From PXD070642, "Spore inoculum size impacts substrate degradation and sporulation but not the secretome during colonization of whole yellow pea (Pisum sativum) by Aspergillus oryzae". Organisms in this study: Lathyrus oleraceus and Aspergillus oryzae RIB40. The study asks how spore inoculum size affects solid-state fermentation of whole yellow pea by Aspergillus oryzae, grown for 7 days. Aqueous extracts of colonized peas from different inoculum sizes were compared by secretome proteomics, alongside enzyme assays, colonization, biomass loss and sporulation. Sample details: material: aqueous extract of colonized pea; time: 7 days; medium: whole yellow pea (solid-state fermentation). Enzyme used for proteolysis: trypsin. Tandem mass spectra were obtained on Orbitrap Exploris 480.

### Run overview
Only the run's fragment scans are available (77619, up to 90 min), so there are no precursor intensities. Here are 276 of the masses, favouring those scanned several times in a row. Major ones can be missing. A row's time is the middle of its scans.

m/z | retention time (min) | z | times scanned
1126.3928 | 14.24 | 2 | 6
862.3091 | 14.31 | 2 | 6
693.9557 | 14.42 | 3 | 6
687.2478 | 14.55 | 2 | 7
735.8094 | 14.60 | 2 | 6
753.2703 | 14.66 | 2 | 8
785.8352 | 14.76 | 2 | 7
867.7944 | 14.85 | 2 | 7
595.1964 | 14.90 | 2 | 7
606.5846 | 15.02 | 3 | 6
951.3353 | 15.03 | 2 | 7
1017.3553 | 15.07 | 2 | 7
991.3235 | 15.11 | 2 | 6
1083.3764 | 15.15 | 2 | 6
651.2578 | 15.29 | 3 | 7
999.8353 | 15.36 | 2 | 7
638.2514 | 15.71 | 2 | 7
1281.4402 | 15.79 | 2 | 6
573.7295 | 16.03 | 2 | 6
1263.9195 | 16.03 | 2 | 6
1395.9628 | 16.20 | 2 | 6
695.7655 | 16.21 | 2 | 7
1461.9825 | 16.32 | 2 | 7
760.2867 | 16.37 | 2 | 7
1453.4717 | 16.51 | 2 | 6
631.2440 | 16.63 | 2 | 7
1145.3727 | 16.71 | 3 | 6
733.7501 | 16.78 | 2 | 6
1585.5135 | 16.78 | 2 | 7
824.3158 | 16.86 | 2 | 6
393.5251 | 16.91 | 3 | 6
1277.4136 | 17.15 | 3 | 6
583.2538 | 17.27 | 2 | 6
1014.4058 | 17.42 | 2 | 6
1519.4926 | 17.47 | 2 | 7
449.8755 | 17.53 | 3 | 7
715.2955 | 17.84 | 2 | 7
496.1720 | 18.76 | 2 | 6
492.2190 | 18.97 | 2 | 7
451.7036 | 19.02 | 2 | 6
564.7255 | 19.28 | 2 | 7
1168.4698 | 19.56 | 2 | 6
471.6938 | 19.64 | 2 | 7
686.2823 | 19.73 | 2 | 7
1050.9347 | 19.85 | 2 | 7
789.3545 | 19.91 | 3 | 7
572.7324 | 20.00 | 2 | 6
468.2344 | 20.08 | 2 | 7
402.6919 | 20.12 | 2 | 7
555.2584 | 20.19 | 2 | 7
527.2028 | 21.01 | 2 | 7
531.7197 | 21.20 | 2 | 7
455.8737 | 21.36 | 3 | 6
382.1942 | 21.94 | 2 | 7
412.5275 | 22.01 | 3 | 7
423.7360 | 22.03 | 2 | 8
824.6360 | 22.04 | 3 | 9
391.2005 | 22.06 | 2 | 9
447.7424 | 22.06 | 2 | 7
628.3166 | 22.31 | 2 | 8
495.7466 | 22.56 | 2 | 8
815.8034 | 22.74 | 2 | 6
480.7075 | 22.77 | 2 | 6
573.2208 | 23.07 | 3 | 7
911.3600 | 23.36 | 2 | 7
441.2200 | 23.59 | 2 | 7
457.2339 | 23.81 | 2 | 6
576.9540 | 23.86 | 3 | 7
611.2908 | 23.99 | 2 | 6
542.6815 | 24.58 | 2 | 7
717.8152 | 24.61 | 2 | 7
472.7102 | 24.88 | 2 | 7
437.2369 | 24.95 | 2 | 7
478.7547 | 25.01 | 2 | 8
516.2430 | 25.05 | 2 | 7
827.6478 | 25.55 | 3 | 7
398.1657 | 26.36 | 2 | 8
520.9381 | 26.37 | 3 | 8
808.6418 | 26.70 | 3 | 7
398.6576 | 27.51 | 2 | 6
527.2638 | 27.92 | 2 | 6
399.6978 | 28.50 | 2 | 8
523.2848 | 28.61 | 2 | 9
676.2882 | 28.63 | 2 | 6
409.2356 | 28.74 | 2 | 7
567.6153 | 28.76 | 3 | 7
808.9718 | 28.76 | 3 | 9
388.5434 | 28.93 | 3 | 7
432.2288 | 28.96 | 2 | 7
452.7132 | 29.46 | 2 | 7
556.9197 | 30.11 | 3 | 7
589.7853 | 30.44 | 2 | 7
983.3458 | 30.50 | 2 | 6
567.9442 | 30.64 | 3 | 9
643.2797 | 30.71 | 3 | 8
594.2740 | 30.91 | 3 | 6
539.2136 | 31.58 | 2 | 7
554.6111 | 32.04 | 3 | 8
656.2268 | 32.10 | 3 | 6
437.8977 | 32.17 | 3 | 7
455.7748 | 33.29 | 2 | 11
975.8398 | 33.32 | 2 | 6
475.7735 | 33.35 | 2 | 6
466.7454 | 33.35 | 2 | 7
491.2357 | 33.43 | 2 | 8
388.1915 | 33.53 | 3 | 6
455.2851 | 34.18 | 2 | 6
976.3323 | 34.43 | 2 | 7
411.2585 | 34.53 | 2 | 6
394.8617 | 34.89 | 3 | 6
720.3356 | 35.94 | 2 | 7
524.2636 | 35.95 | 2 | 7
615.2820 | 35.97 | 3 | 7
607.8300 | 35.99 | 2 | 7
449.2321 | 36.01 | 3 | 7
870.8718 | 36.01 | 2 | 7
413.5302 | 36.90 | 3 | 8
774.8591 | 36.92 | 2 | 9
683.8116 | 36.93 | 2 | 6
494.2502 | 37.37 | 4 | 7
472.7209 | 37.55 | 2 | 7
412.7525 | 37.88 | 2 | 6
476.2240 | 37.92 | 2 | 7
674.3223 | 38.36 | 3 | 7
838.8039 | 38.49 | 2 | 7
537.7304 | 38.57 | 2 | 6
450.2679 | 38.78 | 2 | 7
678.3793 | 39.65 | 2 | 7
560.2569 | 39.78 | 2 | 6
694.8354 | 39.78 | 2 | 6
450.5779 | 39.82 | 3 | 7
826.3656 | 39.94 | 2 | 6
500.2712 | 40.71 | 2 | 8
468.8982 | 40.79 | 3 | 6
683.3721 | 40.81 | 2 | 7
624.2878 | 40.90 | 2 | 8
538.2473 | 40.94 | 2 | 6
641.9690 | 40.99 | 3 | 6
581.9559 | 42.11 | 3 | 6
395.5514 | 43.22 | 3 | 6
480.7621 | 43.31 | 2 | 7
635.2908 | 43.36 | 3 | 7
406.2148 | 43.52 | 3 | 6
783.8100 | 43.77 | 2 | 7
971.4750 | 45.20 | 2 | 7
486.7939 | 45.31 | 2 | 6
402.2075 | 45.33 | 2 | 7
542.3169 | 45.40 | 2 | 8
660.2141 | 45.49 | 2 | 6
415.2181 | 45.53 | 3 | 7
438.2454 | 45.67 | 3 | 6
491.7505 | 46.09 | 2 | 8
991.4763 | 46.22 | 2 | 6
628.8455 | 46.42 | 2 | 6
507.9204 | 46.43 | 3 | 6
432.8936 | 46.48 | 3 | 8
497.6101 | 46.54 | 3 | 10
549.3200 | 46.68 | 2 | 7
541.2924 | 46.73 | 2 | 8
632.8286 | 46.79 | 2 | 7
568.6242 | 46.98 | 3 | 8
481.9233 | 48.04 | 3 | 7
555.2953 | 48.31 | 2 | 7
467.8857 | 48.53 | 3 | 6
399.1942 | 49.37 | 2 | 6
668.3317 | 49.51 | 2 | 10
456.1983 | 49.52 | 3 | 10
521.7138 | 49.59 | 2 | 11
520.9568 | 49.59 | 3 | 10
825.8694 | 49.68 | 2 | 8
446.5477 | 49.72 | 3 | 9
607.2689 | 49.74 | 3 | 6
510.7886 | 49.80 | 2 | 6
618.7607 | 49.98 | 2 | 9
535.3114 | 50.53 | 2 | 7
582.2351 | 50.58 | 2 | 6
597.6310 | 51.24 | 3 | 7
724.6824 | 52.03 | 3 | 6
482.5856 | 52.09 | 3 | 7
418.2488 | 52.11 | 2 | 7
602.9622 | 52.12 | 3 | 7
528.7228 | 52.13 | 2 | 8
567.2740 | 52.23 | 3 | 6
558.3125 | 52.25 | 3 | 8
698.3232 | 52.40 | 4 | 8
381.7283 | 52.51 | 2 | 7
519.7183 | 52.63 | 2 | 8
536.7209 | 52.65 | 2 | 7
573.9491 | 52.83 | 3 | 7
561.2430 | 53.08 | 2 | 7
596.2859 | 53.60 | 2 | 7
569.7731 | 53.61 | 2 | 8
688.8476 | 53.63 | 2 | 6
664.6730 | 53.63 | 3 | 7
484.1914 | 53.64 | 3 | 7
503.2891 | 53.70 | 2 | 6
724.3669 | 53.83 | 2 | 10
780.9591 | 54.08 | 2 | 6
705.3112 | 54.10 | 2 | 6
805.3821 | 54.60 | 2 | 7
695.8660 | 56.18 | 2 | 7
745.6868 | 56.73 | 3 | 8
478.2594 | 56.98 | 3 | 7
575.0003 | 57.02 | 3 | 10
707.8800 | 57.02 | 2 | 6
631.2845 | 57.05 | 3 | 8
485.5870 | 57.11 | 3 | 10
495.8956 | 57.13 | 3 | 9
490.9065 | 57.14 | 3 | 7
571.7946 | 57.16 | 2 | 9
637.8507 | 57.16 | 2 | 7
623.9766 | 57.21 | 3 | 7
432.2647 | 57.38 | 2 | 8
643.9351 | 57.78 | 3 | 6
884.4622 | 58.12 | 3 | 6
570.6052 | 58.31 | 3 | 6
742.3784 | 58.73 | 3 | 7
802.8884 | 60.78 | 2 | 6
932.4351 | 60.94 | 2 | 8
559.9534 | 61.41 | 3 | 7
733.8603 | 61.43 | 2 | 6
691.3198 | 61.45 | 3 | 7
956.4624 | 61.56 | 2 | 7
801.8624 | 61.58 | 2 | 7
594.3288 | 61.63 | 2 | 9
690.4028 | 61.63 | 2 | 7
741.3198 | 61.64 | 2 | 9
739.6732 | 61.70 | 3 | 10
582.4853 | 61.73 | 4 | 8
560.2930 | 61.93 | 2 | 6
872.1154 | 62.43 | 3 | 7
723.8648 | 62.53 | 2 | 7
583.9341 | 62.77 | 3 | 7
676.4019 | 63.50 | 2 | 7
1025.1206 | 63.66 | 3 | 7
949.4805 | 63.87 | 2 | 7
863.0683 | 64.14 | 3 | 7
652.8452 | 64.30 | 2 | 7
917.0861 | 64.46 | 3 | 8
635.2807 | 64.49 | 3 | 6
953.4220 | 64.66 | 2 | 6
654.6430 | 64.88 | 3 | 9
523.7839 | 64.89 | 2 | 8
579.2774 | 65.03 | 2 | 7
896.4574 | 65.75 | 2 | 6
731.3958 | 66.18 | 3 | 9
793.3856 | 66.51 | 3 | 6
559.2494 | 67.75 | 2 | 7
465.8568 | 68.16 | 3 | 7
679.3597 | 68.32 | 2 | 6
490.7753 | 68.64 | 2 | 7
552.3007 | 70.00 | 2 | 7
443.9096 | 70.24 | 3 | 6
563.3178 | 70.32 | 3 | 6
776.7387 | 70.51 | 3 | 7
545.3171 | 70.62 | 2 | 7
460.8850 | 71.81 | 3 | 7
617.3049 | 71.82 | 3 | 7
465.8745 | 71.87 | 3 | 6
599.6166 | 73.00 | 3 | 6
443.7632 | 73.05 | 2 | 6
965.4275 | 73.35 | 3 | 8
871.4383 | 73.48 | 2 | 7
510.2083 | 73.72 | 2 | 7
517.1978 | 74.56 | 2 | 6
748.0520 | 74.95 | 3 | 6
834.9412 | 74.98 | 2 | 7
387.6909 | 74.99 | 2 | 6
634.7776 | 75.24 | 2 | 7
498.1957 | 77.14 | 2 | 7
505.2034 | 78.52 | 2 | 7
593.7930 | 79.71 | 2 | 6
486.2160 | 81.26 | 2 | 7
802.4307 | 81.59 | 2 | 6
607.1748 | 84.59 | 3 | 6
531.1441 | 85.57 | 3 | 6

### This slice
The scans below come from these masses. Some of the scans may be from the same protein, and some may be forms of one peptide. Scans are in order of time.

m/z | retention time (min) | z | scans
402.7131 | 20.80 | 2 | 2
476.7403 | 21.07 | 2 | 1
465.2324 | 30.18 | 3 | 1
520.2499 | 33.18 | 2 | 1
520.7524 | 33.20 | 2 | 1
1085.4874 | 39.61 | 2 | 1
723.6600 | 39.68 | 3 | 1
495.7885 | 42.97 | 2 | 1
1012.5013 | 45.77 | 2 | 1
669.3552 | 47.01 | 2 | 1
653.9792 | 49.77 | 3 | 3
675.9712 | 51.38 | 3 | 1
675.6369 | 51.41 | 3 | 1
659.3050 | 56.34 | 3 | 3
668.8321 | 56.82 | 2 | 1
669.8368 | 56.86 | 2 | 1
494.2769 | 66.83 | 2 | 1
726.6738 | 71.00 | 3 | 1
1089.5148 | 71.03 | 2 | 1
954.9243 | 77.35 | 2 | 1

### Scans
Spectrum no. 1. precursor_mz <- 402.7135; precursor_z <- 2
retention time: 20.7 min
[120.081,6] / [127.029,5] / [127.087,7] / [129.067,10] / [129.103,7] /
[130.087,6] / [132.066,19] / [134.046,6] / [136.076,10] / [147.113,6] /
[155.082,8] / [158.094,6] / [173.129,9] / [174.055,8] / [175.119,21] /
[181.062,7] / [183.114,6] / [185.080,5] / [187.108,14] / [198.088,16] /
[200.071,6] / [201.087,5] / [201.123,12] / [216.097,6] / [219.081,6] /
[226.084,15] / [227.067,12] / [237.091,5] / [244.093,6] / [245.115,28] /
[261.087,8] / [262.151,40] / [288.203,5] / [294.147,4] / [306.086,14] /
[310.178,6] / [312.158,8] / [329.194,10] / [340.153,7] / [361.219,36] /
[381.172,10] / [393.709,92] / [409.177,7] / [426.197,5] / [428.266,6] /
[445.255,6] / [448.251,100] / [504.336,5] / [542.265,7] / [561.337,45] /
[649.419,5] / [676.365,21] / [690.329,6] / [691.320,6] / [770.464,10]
Likeliest peptide: QDLSVSR
Confidence: very high
Source protein: DNA, SC010 (AO090010000486, Q2TWN6)
Marked peaks:
- 158.094: y1-NH3
- 173.129: int LS-CO
- 175.119: y1
- 183.114: int LS-H2O
- 187.108: int SV
- 201.123: int LS
- 216.097: a2
- 226.084: b2-H2O
- 227.067: b2-NH3
- 244.093: b2
- 262.151: y2
- 340.153: b3-NH3
- 361.219: y3
- 393.709: precursor-H2O++
- 426.197: b4-H2O
- 448.251: y4
- 561.337: y5
- 676.365: y6

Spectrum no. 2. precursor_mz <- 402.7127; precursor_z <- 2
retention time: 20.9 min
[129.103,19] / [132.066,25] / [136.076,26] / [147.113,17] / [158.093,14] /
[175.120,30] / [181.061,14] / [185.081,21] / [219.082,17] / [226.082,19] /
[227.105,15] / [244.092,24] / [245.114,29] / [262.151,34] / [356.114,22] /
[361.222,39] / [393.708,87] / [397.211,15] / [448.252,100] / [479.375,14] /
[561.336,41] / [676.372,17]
The same precursor as scan 1 and at about the same time. Recurring here: scan 1's b2, y1, y2, y3, y4, y5 and y6.
Likeliest peptide: QDLSVSR
Confidence: very high
Source protein: DNA, SC010 (AO090010000486, Q2TWN6)
Marked peaks:
- 158.093: y1-NH3
- 175.120: y1
- 226.082: b2-H2O
- 244.092: b2
- 262.151: y2
- 361.222: y3
- 393.708: precursor-H2O++
- 448.252: y4
- 561.336: y5
- 676.372: y6

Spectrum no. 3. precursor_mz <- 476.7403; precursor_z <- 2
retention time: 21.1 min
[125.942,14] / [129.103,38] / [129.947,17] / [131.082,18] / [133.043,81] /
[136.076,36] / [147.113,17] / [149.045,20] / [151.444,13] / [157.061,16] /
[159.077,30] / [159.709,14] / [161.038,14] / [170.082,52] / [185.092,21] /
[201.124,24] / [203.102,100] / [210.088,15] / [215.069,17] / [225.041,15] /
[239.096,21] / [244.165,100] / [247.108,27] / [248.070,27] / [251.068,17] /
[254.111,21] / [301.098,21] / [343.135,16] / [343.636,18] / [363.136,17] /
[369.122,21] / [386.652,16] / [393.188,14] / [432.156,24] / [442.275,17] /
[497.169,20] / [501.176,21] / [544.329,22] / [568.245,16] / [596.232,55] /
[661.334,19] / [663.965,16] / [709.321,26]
Likeliest peptide: HDDEVIPK
Confidence: high
Source protein: fumarate reductase (NADH) (AO090005000592, Q2US30)
Marked peaks:
- 129.103: y1-H2O
- 147.113: y1
- 244.165: y2
- 497.169: b4
- 596.232: b5
- 709.321: b6

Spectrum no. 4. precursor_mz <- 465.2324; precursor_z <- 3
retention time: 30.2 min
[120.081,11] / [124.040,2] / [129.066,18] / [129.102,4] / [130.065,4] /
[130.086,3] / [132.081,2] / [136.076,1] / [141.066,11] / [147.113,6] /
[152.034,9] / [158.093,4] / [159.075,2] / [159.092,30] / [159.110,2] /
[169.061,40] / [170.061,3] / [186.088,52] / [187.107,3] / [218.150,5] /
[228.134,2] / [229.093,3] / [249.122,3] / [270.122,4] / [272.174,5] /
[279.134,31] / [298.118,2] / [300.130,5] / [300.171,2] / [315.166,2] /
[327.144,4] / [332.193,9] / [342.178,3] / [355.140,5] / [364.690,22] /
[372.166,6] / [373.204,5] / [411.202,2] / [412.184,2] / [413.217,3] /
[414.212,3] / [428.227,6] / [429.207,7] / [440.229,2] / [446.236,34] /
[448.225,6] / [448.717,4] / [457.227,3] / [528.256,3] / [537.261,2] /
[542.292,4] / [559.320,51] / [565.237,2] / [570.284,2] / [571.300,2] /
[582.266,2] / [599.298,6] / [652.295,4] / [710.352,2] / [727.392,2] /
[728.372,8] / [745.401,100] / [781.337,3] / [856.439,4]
Likeliest peptide: EYQLNDALNQGK picked at isotope +1
Confidence: moderate
Source protein: dihydroxy-acid dehydratase (AO090009000414, Q2UU88), if the peptide is right
Marked peaks:
- 129.102: y1-H2O
- 130.086: y1-NH3
- 136.076: immonium Y
- 147.113: y1
- 187.107: y2-NH3
- 300.130: int NQG
- 315.166: y3-NH3
- 332.193: y3
- 413.217: int LNQG
- 428.227: y4-H2O
- 429.207: y4-NH3
- 446.236: y4
- 542.292: y5-NH3
- 559.320: y5

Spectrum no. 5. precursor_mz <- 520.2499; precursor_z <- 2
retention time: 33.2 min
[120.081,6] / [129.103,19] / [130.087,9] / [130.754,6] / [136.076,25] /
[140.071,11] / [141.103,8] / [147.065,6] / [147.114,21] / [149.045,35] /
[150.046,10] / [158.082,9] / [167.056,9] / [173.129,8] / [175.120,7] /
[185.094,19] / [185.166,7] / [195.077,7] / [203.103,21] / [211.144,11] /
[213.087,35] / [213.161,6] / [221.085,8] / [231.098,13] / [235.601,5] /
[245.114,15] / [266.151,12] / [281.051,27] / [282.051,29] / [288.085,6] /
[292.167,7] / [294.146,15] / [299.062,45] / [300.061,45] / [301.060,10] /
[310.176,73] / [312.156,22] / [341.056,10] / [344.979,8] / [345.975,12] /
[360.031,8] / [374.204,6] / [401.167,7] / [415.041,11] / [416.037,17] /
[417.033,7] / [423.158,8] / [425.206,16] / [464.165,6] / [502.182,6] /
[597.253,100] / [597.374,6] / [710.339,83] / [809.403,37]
Likeliest peptide: ETVLGDDYK
Confidence: very high
Source protein: Probable pectinesterase A (pmeA, Q2UBD9)
Marked peaks:
- 129.103: y1-H2O
- 130.087: y1-NH3
- 136.076: immonium Y
- 147.114: y1
- 185.166: int VL-CO
- 203.103: a2
- 213.087: b2-H2O
- 213.161: int VL
- 231.098: b2
- 288.085: int GDD
- 292.167: y2-H2O
- 310.176: y2
- 312.156: b3-H2O
- 401.167: int LGDD
- 425.206: y3
- 597.253: y5
- 710.339: y6
- 809.403: y7

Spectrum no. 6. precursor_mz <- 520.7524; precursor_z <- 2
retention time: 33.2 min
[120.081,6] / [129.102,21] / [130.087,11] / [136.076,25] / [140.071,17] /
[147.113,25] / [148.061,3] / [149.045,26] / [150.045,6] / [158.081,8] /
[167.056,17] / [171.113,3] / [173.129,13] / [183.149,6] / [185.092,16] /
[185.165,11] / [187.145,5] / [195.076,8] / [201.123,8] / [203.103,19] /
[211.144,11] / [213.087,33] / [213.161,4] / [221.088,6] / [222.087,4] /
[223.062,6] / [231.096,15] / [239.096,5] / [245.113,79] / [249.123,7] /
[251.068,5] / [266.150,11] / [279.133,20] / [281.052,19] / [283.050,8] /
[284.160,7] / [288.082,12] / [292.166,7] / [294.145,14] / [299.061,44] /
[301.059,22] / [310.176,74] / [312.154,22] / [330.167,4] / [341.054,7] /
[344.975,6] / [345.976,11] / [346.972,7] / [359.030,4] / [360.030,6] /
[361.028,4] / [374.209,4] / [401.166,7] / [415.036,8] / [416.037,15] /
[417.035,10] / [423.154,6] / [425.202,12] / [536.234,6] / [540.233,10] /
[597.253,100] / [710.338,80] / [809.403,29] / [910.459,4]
Likeliest peptide: ETVLGDDYK picked at isotope +1
Confidence: very high
Source protein: Probable pectinesterase A (pmeA, Q2UBD9)
Marked peaks:
- 129.102: y1-H2O
- 130.087: y1-NH3
- 136.076: immonium Y
- 147.113: y1
- 171.113: int LG
- 173.129: int TV-CO
- 185.165: int VL-CO
- 201.123: int TV
- 203.103: a2
- 213.087: b2-H2O
- 213.161: int VL
- 231.096: b2
- 288.082: int GDD
- 292.166: y2-H2O
- 310.176: y2
- 312.154: b3-H2O
- 330.167: b3
- 401.166: int LGDD
- 425.202: y3
- 540.233: y4
- 597.253: y5
- 710.338: y6
- 809.403: y7
- 910.459: y8

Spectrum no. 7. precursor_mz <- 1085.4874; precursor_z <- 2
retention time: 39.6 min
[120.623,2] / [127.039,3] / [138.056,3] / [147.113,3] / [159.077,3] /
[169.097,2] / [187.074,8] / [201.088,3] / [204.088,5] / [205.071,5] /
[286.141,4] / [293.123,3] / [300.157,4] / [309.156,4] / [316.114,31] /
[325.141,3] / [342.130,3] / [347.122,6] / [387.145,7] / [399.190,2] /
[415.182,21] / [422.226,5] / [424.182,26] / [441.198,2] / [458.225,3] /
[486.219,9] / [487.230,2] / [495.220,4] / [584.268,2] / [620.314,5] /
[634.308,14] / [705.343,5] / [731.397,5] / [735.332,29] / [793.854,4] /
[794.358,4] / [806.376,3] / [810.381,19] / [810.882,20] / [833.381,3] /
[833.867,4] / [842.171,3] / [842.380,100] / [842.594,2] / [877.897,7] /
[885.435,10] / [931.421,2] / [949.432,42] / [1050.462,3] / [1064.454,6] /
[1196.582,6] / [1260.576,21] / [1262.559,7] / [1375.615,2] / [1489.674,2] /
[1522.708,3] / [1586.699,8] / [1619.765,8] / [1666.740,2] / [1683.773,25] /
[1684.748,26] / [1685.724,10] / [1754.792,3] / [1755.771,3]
Likeliest peptide: DAEVAPPNDPVDPM(+15.99)APDSSTK picked at isotope +1
Confidence: very high
Source protein: DNA, SC010 (AO090010000486, Q2TWN6)
Marked peaks:
- 147.113: y1
- 159.077: a2
- 169.097: int AP
- 187.074: b2
- 201.088: int AE
- 300.157: int AEV
- 309.156: int PPN
- 316.114: b3
- 415.182: b4
- 422.226: y4
- 424.182: int PPND
- 458.225: a5
- 486.219: b5
- 634.308: y6
- 705.343: y7
- 793.854: y15++
- 794.358: y15++ M+1
- 810.381: y16-CH4SO++
- 810.882: y16-CH4SO++ M+1
- 833.381: y16-H2O++
- 833.867: y16-NH3++
- 842.380: y16++
- 877.897: y17++
- 885.435: y9-CH4SO
- 931.421: y9-H2O
- 949.432: y9
- 1064.454: y10
- 1196.582: y12-CH4SO
- 1260.576: y12
- 1375.615: y13
- 1522.708: y15-CH4SO
- 1586.699: y15
- 1619.765: y16-CH4SO
- 1666.740: y16-NH3
- 1683.773: y16
- 1754.792: y17

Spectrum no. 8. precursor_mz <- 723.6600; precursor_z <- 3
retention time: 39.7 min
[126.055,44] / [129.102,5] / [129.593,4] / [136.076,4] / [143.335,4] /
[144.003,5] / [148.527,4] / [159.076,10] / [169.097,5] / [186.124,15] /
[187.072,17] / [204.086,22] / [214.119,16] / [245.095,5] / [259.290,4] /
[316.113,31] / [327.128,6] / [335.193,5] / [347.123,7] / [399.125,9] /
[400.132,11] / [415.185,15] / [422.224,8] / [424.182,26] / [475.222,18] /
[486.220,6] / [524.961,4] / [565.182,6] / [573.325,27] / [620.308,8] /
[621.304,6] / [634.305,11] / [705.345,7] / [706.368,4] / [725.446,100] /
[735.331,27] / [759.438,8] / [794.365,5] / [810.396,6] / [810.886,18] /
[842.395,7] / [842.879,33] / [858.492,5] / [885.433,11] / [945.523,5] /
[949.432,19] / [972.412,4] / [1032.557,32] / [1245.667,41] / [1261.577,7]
Likeliest peptide: DAEVAPPNDPVDPM(+15.99)APDSSTK
Confidence: very high
Source protein: DNA, SC010 (AO090010000486, Q2TWN6)
Marked peaks:
- 129.102: y1-H2O
- 159.076: a2
- 187.072: b2
- 316.113: b3
- 327.128: int PND
- 335.193: y3
- 415.185: b4
- 422.224: y4
- 424.182: int PPND
- 475.222: y9++
- 486.220: b5
- 620.308: int PPNDPV
- 634.305: y6
- 705.345: y7
- 794.365: b8
- 842.395: y16++
- 885.433: y9-CH4SO
- 949.432: y9

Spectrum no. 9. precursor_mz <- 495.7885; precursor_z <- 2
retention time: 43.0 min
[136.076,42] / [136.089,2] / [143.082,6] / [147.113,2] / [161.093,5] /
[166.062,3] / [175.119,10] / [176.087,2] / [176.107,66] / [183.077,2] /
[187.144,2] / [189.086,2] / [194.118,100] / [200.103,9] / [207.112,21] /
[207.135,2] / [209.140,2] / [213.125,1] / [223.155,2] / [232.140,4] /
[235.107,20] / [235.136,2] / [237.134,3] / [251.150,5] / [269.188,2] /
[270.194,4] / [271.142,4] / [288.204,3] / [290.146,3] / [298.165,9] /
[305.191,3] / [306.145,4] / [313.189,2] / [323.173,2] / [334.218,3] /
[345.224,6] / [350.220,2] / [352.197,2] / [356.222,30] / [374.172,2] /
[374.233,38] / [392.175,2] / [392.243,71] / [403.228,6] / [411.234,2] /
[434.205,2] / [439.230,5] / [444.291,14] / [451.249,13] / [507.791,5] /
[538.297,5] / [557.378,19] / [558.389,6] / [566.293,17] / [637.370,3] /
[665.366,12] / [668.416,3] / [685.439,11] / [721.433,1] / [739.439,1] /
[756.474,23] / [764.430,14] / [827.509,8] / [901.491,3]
Likeliest peptide: YAAQIVIGR
Confidence: very high
Source protein: fumarate reductase (NADH) (AO090005000592, Q2US30)
Marked peaks:
- 136.076: immonium Y
- 175.119: y1
- 207.112: a2
- 232.140: y2
- 235.107: b2
- 271.142: int AAQ
- 306.145: b3
- 313.189: int AQI
- 345.224: y3
- 434.205: b4
- 444.291: y4
- 557.378: y5
- 668.416: y6-NH3
- 685.439: y6
- 739.439: y7-NH3
- 756.474: y7
- 827.509: y8

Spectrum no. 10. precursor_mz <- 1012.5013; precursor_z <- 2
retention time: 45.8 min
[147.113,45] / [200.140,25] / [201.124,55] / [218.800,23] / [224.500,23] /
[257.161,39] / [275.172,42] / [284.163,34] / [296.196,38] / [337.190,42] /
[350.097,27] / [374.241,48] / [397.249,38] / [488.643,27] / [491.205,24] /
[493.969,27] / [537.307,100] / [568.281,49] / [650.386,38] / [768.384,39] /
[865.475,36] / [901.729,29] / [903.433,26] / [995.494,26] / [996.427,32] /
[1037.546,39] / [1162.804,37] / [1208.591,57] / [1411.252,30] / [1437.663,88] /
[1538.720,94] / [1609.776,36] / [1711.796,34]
Likeliest peptide: LSITATGGDGNGDSQIYVQK
Confidence: very high
Source protein: DNA, SC010 (AO090010000486, Q2TWN6)
Marked peaks:
- 147.113: y1
- 201.124: b2
- 257.161: y2-H2O
- 275.172: y2
- 296.196: b3-H2O
- 374.241: y3
- 397.249: b4-H2O
- 537.307: y4
- 650.386: y5
- 865.475: y7
- 903.433: y18-H2O++
- 1037.546: y9
- 1208.591: y11
- 1437.663: y14
- 1538.720: y15
- 1609.776: y16

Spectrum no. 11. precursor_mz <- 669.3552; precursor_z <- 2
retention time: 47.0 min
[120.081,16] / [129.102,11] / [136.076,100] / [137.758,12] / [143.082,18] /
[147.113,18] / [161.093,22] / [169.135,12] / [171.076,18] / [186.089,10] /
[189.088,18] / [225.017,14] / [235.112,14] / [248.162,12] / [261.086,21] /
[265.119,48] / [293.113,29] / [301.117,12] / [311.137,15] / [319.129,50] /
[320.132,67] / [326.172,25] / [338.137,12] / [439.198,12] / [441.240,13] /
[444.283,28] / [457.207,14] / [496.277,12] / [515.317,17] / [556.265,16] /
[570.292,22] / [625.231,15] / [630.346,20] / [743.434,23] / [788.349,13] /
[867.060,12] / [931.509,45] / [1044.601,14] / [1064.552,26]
Likeliest peptide: EYLSTIDAPVTK picked at isotope +1
Confidence: very high
Source protein: Probable pectinesterase A (pmeA, Q2UBD9)
Marked peaks:
- 129.102: y1-H2O
- 136.076: immonium Y
- 147.113: y1
- 161.093: int ST-CO
- 171.076: int ST-H2O
- 189.088: int ST
- 248.162: y2
- 265.119: a2
- 293.113: b2
- 444.283: y4
- 515.317: y5
- 630.346: y6
- 743.434: y7
- 931.509: y9
- 1044.601: y10

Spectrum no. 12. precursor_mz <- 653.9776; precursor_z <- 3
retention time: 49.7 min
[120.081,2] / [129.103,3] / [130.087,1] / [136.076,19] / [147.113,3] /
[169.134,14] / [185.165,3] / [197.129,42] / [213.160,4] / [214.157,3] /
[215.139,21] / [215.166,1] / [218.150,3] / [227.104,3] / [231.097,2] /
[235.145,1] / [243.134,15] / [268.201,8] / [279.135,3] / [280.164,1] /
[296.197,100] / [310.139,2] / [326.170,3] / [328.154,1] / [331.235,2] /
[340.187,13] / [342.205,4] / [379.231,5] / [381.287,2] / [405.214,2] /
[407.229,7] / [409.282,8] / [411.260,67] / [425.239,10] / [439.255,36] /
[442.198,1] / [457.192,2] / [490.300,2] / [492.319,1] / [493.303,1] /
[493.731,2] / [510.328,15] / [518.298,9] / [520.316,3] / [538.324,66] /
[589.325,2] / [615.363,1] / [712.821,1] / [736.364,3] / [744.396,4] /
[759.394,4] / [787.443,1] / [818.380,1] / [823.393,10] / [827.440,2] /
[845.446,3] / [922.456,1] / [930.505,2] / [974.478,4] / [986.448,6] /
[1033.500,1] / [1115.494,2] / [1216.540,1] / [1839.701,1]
Likeliest peptide: KFEIPETEYSM(+15.99)EEIAK
Confidence: high
Source protein: fumarate reductase (NADH) (AO090005000592, Q2US30)
Marked peaks:
- 120.081: immonium F
- 129.103: y1-H2O
- 130.087: y1-NH3
- 136.076: immonium Y
- 147.113: y1
- 218.150: y2
- 331.235: y3
- 405.214: b3
- 490.300: a4
- 493.731: y8++
- 518.298: b4
- 589.325: y5
- 712.821: y12-H2O++
- 736.364: y6
- 744.396: b6
- 759.394: y7-CH4SO
- 823.393: y7
- 827.440: b7-H2O
- 845.446: b7
- 922.456: y8-CH4SO
- 974.478: b8
- 986.448: y8
- 1115.494: y9
- 1216.540: y10

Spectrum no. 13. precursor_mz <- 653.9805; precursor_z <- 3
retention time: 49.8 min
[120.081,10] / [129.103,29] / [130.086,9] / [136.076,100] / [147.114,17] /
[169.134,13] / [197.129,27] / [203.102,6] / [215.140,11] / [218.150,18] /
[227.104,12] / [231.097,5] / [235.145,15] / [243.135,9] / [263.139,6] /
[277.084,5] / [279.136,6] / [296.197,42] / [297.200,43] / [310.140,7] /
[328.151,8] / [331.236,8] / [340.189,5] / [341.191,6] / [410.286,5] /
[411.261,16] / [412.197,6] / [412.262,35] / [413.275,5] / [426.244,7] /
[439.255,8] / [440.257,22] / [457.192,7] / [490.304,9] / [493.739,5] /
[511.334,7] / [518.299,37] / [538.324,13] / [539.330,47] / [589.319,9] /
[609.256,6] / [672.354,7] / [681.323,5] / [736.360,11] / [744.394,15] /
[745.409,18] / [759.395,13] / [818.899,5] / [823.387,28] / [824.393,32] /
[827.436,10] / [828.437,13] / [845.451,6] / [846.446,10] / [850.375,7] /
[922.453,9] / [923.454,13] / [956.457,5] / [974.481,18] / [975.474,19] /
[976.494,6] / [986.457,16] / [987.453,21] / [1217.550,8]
The same precursor as scan 12 and at about the same time. Shared peaks include scan 12's b8, y1, y2, y3, y5, y6, y7 and y8.
Likeliest peptide: KFEIPETEYSM(+15.99)EEIAK
Confidence: very high
Source protein: fumarate reductase (NADH) (AO090005000592, Q2US30)
Marked peaks:
- 120.081: immonium F
- 129.103: y1-H2O
- 130.086: y1-NH3
- 136.076: immonium Y
- 147.114: y1
- 218.150: y2
- 310.140: int PET-H2O
- 328.151: int PET
- 331.236: y3
- 340.189: int EIP
- 412.197: y7++
- 457.192: int PETE
- 490.304: a4
- 518.299: b4
- 589.319: y5
- 672.354: y6-CH4SO
- 736.360: y6
- 744.394: b6
- 759.395: y7-CH4SO
- 823.387: y7
- 827.436: b7-H2O
- 845.451: b7
- 922.453: y8-CH4SO
- 974.481: b8
- 986.457: y8

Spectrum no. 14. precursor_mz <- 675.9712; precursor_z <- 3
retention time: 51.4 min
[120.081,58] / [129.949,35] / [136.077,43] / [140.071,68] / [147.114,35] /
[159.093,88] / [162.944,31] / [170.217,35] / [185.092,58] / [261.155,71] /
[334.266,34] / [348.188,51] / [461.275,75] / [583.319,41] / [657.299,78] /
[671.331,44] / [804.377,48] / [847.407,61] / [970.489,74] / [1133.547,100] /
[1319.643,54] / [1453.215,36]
Likeliest peptide: ETTSDTAWYAIDHC(+57.02)NIK picked at isotope +1
Confidence: high
Source protein: Probable pectinesterase A (pmeA, Q2UBD9)
Marked peaks:
- 136.077: immonium Y
- 147.114: y1
- 159.093: immonium W
- 671.331: y5
- 847.407: y14++
- 970.489: y8
- 1133.547: y9
- 1319.643: y10

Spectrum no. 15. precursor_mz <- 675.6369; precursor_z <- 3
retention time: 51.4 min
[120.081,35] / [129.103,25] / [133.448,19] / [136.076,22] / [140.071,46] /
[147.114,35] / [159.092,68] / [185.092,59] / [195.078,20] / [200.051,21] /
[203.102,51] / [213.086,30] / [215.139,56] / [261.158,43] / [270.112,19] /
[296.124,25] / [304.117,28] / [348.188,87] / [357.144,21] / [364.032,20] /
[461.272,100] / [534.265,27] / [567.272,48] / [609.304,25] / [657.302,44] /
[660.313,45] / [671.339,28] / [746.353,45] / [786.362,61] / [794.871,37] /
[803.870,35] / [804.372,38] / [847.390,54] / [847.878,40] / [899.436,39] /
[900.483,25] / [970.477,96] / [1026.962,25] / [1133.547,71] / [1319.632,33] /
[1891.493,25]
Likeliest peptide: ETTSDTAWYAIDHC(+57.02)NIK
Confidence: very high
Source protein: Probable pectinesterase A (pmeA, Q2UBD9)
Marked peaks:
- 129.103: y1-H2O
- 136.076: immonium Y
- 147.114: y1
- 159.092: immonium W
- 203.102: a2
- 213.086: b2-H2O
- 534.265: y4
- 567.272: y9++
- 660.313: y10++
- 671.339: y5
- 746.353: y12++
- 786.362: y6
- 794.871: y13-H2O++
- 803.870: y13++
- 804.372: y13++ M+1
- 847.390: y14++
- 899.436: y7
- 970.477: y8
- 1133.547: y9
- 1319.632: y10

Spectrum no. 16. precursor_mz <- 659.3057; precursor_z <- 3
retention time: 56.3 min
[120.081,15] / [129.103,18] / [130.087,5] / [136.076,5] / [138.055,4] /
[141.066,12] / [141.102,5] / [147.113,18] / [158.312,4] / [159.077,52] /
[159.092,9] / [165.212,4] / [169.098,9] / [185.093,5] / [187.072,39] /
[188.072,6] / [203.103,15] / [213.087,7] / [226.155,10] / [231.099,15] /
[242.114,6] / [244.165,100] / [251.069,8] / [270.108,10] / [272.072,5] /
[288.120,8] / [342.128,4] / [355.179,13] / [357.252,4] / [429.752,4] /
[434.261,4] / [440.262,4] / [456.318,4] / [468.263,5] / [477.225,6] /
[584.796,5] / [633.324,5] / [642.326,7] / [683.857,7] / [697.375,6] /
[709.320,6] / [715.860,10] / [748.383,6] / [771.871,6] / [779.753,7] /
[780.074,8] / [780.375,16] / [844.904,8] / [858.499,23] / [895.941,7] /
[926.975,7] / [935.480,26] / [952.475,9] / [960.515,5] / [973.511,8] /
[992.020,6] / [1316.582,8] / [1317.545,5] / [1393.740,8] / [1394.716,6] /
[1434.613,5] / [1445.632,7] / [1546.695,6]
Likeliest peptide: DATEEFAM(+15.99)LHDDEVIPK
Confidence: very high
Source protein: fumarate reductase (NADH) (AO090005000592, Q2US30)
Marked peaks:
- 120.081: immonium F
- 129.103: y1-H2O
- 130.087: y1-NH3
- 147.113: y1
- 159.077: a2
- 187.072: b2
- 203.103: int TE-CO
- 213.087: int TE-H2O
- 226.155: y2-H2O
- 231.099: int TE
- 244.165: y2
- 270.108: b3-H2O
- 288.120: b3
- 357.252: y3
- 456.318: y4
- 633.324: y11-H2O++
- 642.326: y11++
- 683.857: y12-CH4SO++
- 715.860: y12++
- 748.383: y13-CH4SO++
- 771.871: y13-NH3++
- 780.375: y13++
- 844.904: y14++
- 952.475: y8

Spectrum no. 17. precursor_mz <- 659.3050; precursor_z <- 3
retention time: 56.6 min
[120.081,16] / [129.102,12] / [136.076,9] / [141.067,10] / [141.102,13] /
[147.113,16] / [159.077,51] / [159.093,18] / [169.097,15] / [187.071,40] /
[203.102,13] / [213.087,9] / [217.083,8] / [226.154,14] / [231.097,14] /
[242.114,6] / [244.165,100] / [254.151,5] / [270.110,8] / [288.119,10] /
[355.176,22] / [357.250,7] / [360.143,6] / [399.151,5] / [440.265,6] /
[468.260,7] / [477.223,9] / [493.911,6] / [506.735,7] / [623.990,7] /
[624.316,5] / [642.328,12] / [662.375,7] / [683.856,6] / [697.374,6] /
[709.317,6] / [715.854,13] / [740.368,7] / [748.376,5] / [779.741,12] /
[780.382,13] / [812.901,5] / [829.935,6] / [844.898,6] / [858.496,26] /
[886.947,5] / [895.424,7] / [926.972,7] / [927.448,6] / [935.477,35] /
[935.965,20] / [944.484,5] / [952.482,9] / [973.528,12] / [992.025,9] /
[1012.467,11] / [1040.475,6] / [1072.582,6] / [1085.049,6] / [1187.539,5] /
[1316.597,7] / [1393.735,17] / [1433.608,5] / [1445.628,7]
Same precursor as scan 16 and at about the same time. The peaks in common include that scan's y1, y2, y3, y8, y11++, y12++, y13++ and y14++.
Likeliest peptide: DATEEFAM(+15.99)LHDDEVIPK
Confidence: very high
Source protein: fumarate reductase (NADH) (AO090005000592, Q2US30)
Marked peaks:
- 120.081: immonium F
- 129.102: y1-H2O
- 147.113: y1
- 159.077: a2
- 187.071: b2
- 226.154: y2-H2O
- 244.165: y2
- 270.110: b3-H2O
- 288.119: b3
- 357.250: y3
- 360.143: int TEE
- 399.151: b4-H2O
- 642.328: y11++
- 683.856: y12-CH4SO++
- 715.854: y12++
- 748.376: y13-CH4SO++
- 780.382: y13++
- 812.901: y14-CH4SO++
- 844.898: y14++
- 895.424: y15++
- 952.482: y8
Further peaks fit a co-eluting peptide: ADLPAWLPNHQPSHVDPVVESTVK, 4+, precursor 659.84. Ions: y6 662.375, y8 858.496, y9 973.528, y13 1393.735

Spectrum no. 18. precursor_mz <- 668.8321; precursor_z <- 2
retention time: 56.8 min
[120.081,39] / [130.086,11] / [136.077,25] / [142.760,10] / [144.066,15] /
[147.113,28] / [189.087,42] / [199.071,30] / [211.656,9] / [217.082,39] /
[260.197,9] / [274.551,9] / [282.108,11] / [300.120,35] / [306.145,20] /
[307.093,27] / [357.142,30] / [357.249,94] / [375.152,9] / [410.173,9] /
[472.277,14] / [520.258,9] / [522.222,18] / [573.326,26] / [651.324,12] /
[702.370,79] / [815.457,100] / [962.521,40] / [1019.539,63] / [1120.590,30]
Likeliest peptide: DTTGFIETDPLK
Confidence: very high
Source protein: DNA, SC010 (AO090010000486, Q2TWN6)
Marked peaks:
- 120.081: immonium F
- 130.086: y1-NH3
- 147.113: y1
- 189.087: a2
- 199.071: b2-H2O
- 217.082: b2
- 260.197: y2
- 300.120: b3-H2O
- 306.145: int TGF
- 357.142: b4-H2O
- 357.249: y3
- 375.152: b4
- 472.277: y4
- 522.222: b5
- 573.326: y5
- 702.370: y6
- 815.457: y7
- 962.521: y8
- 1019.539: y9
- 1120.590: y10

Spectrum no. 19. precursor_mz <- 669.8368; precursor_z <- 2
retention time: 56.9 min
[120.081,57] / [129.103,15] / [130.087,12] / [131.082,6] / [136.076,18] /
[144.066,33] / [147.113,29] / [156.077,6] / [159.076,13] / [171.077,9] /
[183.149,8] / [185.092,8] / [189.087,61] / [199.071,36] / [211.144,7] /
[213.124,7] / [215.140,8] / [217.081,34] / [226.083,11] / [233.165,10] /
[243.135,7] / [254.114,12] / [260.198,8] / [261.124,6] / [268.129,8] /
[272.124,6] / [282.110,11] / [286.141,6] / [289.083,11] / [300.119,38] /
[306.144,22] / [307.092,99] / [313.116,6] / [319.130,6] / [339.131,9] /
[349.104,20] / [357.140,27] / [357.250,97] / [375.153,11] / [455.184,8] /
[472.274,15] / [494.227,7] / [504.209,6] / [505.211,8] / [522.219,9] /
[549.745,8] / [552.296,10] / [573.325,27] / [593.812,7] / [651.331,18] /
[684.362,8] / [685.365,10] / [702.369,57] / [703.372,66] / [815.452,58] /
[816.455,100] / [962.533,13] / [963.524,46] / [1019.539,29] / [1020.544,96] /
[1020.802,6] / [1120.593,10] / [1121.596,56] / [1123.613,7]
Likeliest peptide: DTTGFIETDPLK picked at isotope +2
Confidence: very high
Source protein: DNA, SC010 (AO090010000486, Q2TWN6)
Marked peaks:
- 120.081: immonium F
- 129.103: y1-H2O
- 130.087: y1-NH3
- 131.082: int TG-CO
- 147.113: y1
- 159.076: int TG
- 183.149: int PL-CO
- 189.087: a2
- 199.071: b2-H2O
- 211.144: int PL
- 215.140: int IE-CO
- 217.081: b2
- 243.135: int IE
- 260.198: y2
- 300.119: b3-H2O
- 306.144: int TGF
- 357.140: b4-H2O
- 357.250: y3
- 375.153: b4
- 472.274: y4
- 494.227: a5
- 504.209: b5-H2O
- 505.211: b5-H2O M+1
- 522.219: b5
- 573.325: y5
- 684.362: y6-H2O
- 685.365: y6-H2O M+1
- 702.369: y6
- 703.372: y6 M+1
- 815.452: y7
- 816.455: y7 M+1
- 962.533: y8
- 1019.539: y9
- 1020.544: y9 M+1
- 1120.593: y10
- 1121.596: y10 M+1

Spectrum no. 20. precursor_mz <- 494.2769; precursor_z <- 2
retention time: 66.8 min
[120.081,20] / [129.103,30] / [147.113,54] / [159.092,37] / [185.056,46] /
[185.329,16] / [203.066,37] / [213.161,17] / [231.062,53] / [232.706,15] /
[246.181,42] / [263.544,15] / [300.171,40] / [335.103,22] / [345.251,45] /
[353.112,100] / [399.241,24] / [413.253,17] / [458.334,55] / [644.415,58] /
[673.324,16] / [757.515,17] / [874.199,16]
Likeliest peptide: DDLWIVVK
Confidence: very high
Source protein: fumarate reductase (NADH) (AO090005000592, Q2US30)
Marked peaks:
- 129.103: y1-H2O
- 147.113: y1
- 159.092: immonium W
- 203.066: a2
- 213.161: int IV
- 231.062: b2
- 246.181: y2
- 300.171: int LW
- 345.251: y3
- 399.241: int WIV
- 413.253: int LWI
- 458.334: y4
- 644.415: y5

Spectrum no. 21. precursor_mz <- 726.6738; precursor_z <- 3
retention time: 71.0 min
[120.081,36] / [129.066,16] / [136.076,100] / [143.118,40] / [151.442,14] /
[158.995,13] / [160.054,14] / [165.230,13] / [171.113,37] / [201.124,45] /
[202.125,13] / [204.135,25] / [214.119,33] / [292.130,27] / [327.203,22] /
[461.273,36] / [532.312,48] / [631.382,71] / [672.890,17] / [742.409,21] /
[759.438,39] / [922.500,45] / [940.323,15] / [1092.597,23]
Likeliest peptide: AVEYSC(+57.02)NDFGLYQVASGLGK
Confidence: high
Source protein: DNA, SC010 (AO090010000486, Q2TWN6)
Marked peaks:
- 120.081: immonium F
- 136.076: immonium Y
- 143.118: a2
- 171.113: b2
- 204.135: y2
- 292.130: int YQ
- 461.273: y5
- 532.312: y6
- 631.382: y7
- 742.409: y8-NH3
- 759.438: y8
- 922.500: y9

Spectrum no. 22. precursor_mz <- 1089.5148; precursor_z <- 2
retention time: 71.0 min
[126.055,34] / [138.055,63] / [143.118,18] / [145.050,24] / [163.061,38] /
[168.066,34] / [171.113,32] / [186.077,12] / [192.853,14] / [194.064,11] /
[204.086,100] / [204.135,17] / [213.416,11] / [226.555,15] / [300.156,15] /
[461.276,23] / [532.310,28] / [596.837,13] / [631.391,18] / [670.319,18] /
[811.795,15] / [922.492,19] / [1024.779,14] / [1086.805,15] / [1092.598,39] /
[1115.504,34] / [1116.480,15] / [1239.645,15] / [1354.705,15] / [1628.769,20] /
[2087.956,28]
The same neutral mass as scan 21, in a different charge state and at about the same time. Shared peaks include scan 21's b2, y2, y5, y6 and y9.
Likeliest peptide: AVEYSC(+57.02)NDFGLYQVASGLGK
Confidence: high
Source protein: DNA, SC010 (AO090010000486, Q2TWN6)
Marked peaks:
- 143.118: a2
- 171.113: b2
- 204.135: y2
- 300.156: b3
- 461.276: y5
- 532.310: y6
- 922.492: y9
- 1092.598: y11
- 1354.705: y13
- 1628.769: y15

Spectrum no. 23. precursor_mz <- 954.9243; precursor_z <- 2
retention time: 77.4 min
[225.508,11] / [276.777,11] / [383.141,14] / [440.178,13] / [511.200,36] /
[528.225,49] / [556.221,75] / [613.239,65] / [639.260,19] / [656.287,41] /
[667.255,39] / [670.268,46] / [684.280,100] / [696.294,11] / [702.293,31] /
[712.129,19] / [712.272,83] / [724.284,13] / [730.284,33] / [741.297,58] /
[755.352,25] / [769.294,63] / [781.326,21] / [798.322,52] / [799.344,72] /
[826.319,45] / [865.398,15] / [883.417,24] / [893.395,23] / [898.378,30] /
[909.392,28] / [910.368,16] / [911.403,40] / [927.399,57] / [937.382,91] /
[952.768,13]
Likeliest peptide: unknown

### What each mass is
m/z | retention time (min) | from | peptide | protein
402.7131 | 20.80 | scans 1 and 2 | QDLSVSR | DNA, SC010 (Q2TWN6)
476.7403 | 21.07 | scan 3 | HDDEVIPK | fumarate reductase (NADH) (Q2US30)
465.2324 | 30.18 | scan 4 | EYQLNDALNQGK picked at isotope +1 (uncertain) | dihydroxy-acid dehydratase (Q2UU88), if the peptide is right
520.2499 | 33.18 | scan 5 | ETVLGDDYK | pmeA
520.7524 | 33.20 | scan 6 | ETVLGDDYK picked at isotope +1 | pmeA
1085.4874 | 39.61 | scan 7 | DAEVAPPNDPVDPM(+15.99)APDSSTK picked at isotope +1 | DNA, SC010 (Q2TWN6)
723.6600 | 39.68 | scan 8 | DAEVAPPNDPVDPM(+15.99)APDSSTK | DNA, SC010 (Q2TWN6)
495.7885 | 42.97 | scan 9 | YAAQIVIGR | fumarate reductase (NADH) (Q2US30)
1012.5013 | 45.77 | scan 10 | LSITATGGDGNGDSQIYVQK | DNA, SC010 (Q2TWN6)
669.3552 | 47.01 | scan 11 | EYLSTIDAPVTK picked at isotope +1 | pmeA
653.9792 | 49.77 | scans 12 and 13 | KFEIPETEYSM(+15.99)EEIAK | fumarate reductase (NADH) (Q2US30)
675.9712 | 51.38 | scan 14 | ETTSDTAWYAIDHC(+57.02)NIK picked at isotope +1 | pmeA
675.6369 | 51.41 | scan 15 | ETTSDTAWYAIDHC(+57.02)NIK | pmeA
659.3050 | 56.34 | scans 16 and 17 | DATEEFAM(+15.99)LHDDEVIPK | fumarate reductase (NADH) (Q2US30)
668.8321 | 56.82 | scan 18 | DTTGFIETDPLK | DNA, SC010 (Q2TWN6)
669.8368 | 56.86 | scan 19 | DTTGFIETDPLK picked at isotope +2 | DNA, SC010 (Q2TWN6)
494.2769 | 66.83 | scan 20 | DDLWIVVK | fumarate reductase (NADH) (Q2US30)
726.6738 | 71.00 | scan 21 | AVEYSC(+57.02)NDFGLYQVASGLGK | DNA, SC010 (Q2TWN6)
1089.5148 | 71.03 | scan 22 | AVEYSC(+57.02)NDFGLYQVASGLGK | DNA, SC010 (Q2TWN6)
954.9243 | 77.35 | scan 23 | unknown | -

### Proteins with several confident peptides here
- Scans 1, 2, 7, 8, 10, 18, 19, 21 and 22: 5 peptides of DNA, SC010 (AO090010000486, Q2TWN6). These scans cover residues 435-455, 481-500, 535-546, 624-630 and 695-714 of its 761 residues.
- Scans 3, 9, 12, 13, 16, 17 and 20: 5 peptides of fumarate reductase (NADH) (AO090005000592, Q2US30). These scans cover residues 544-559, 564-571 and 598-623 of its 633 residues.
- Scans 5, 6, 11, 14 and 15: 3 peptides of Probable pectinesterase A (pmeA, Q2UBD9). These scans cover residues 215-231 and 297-317 of its 324 residues.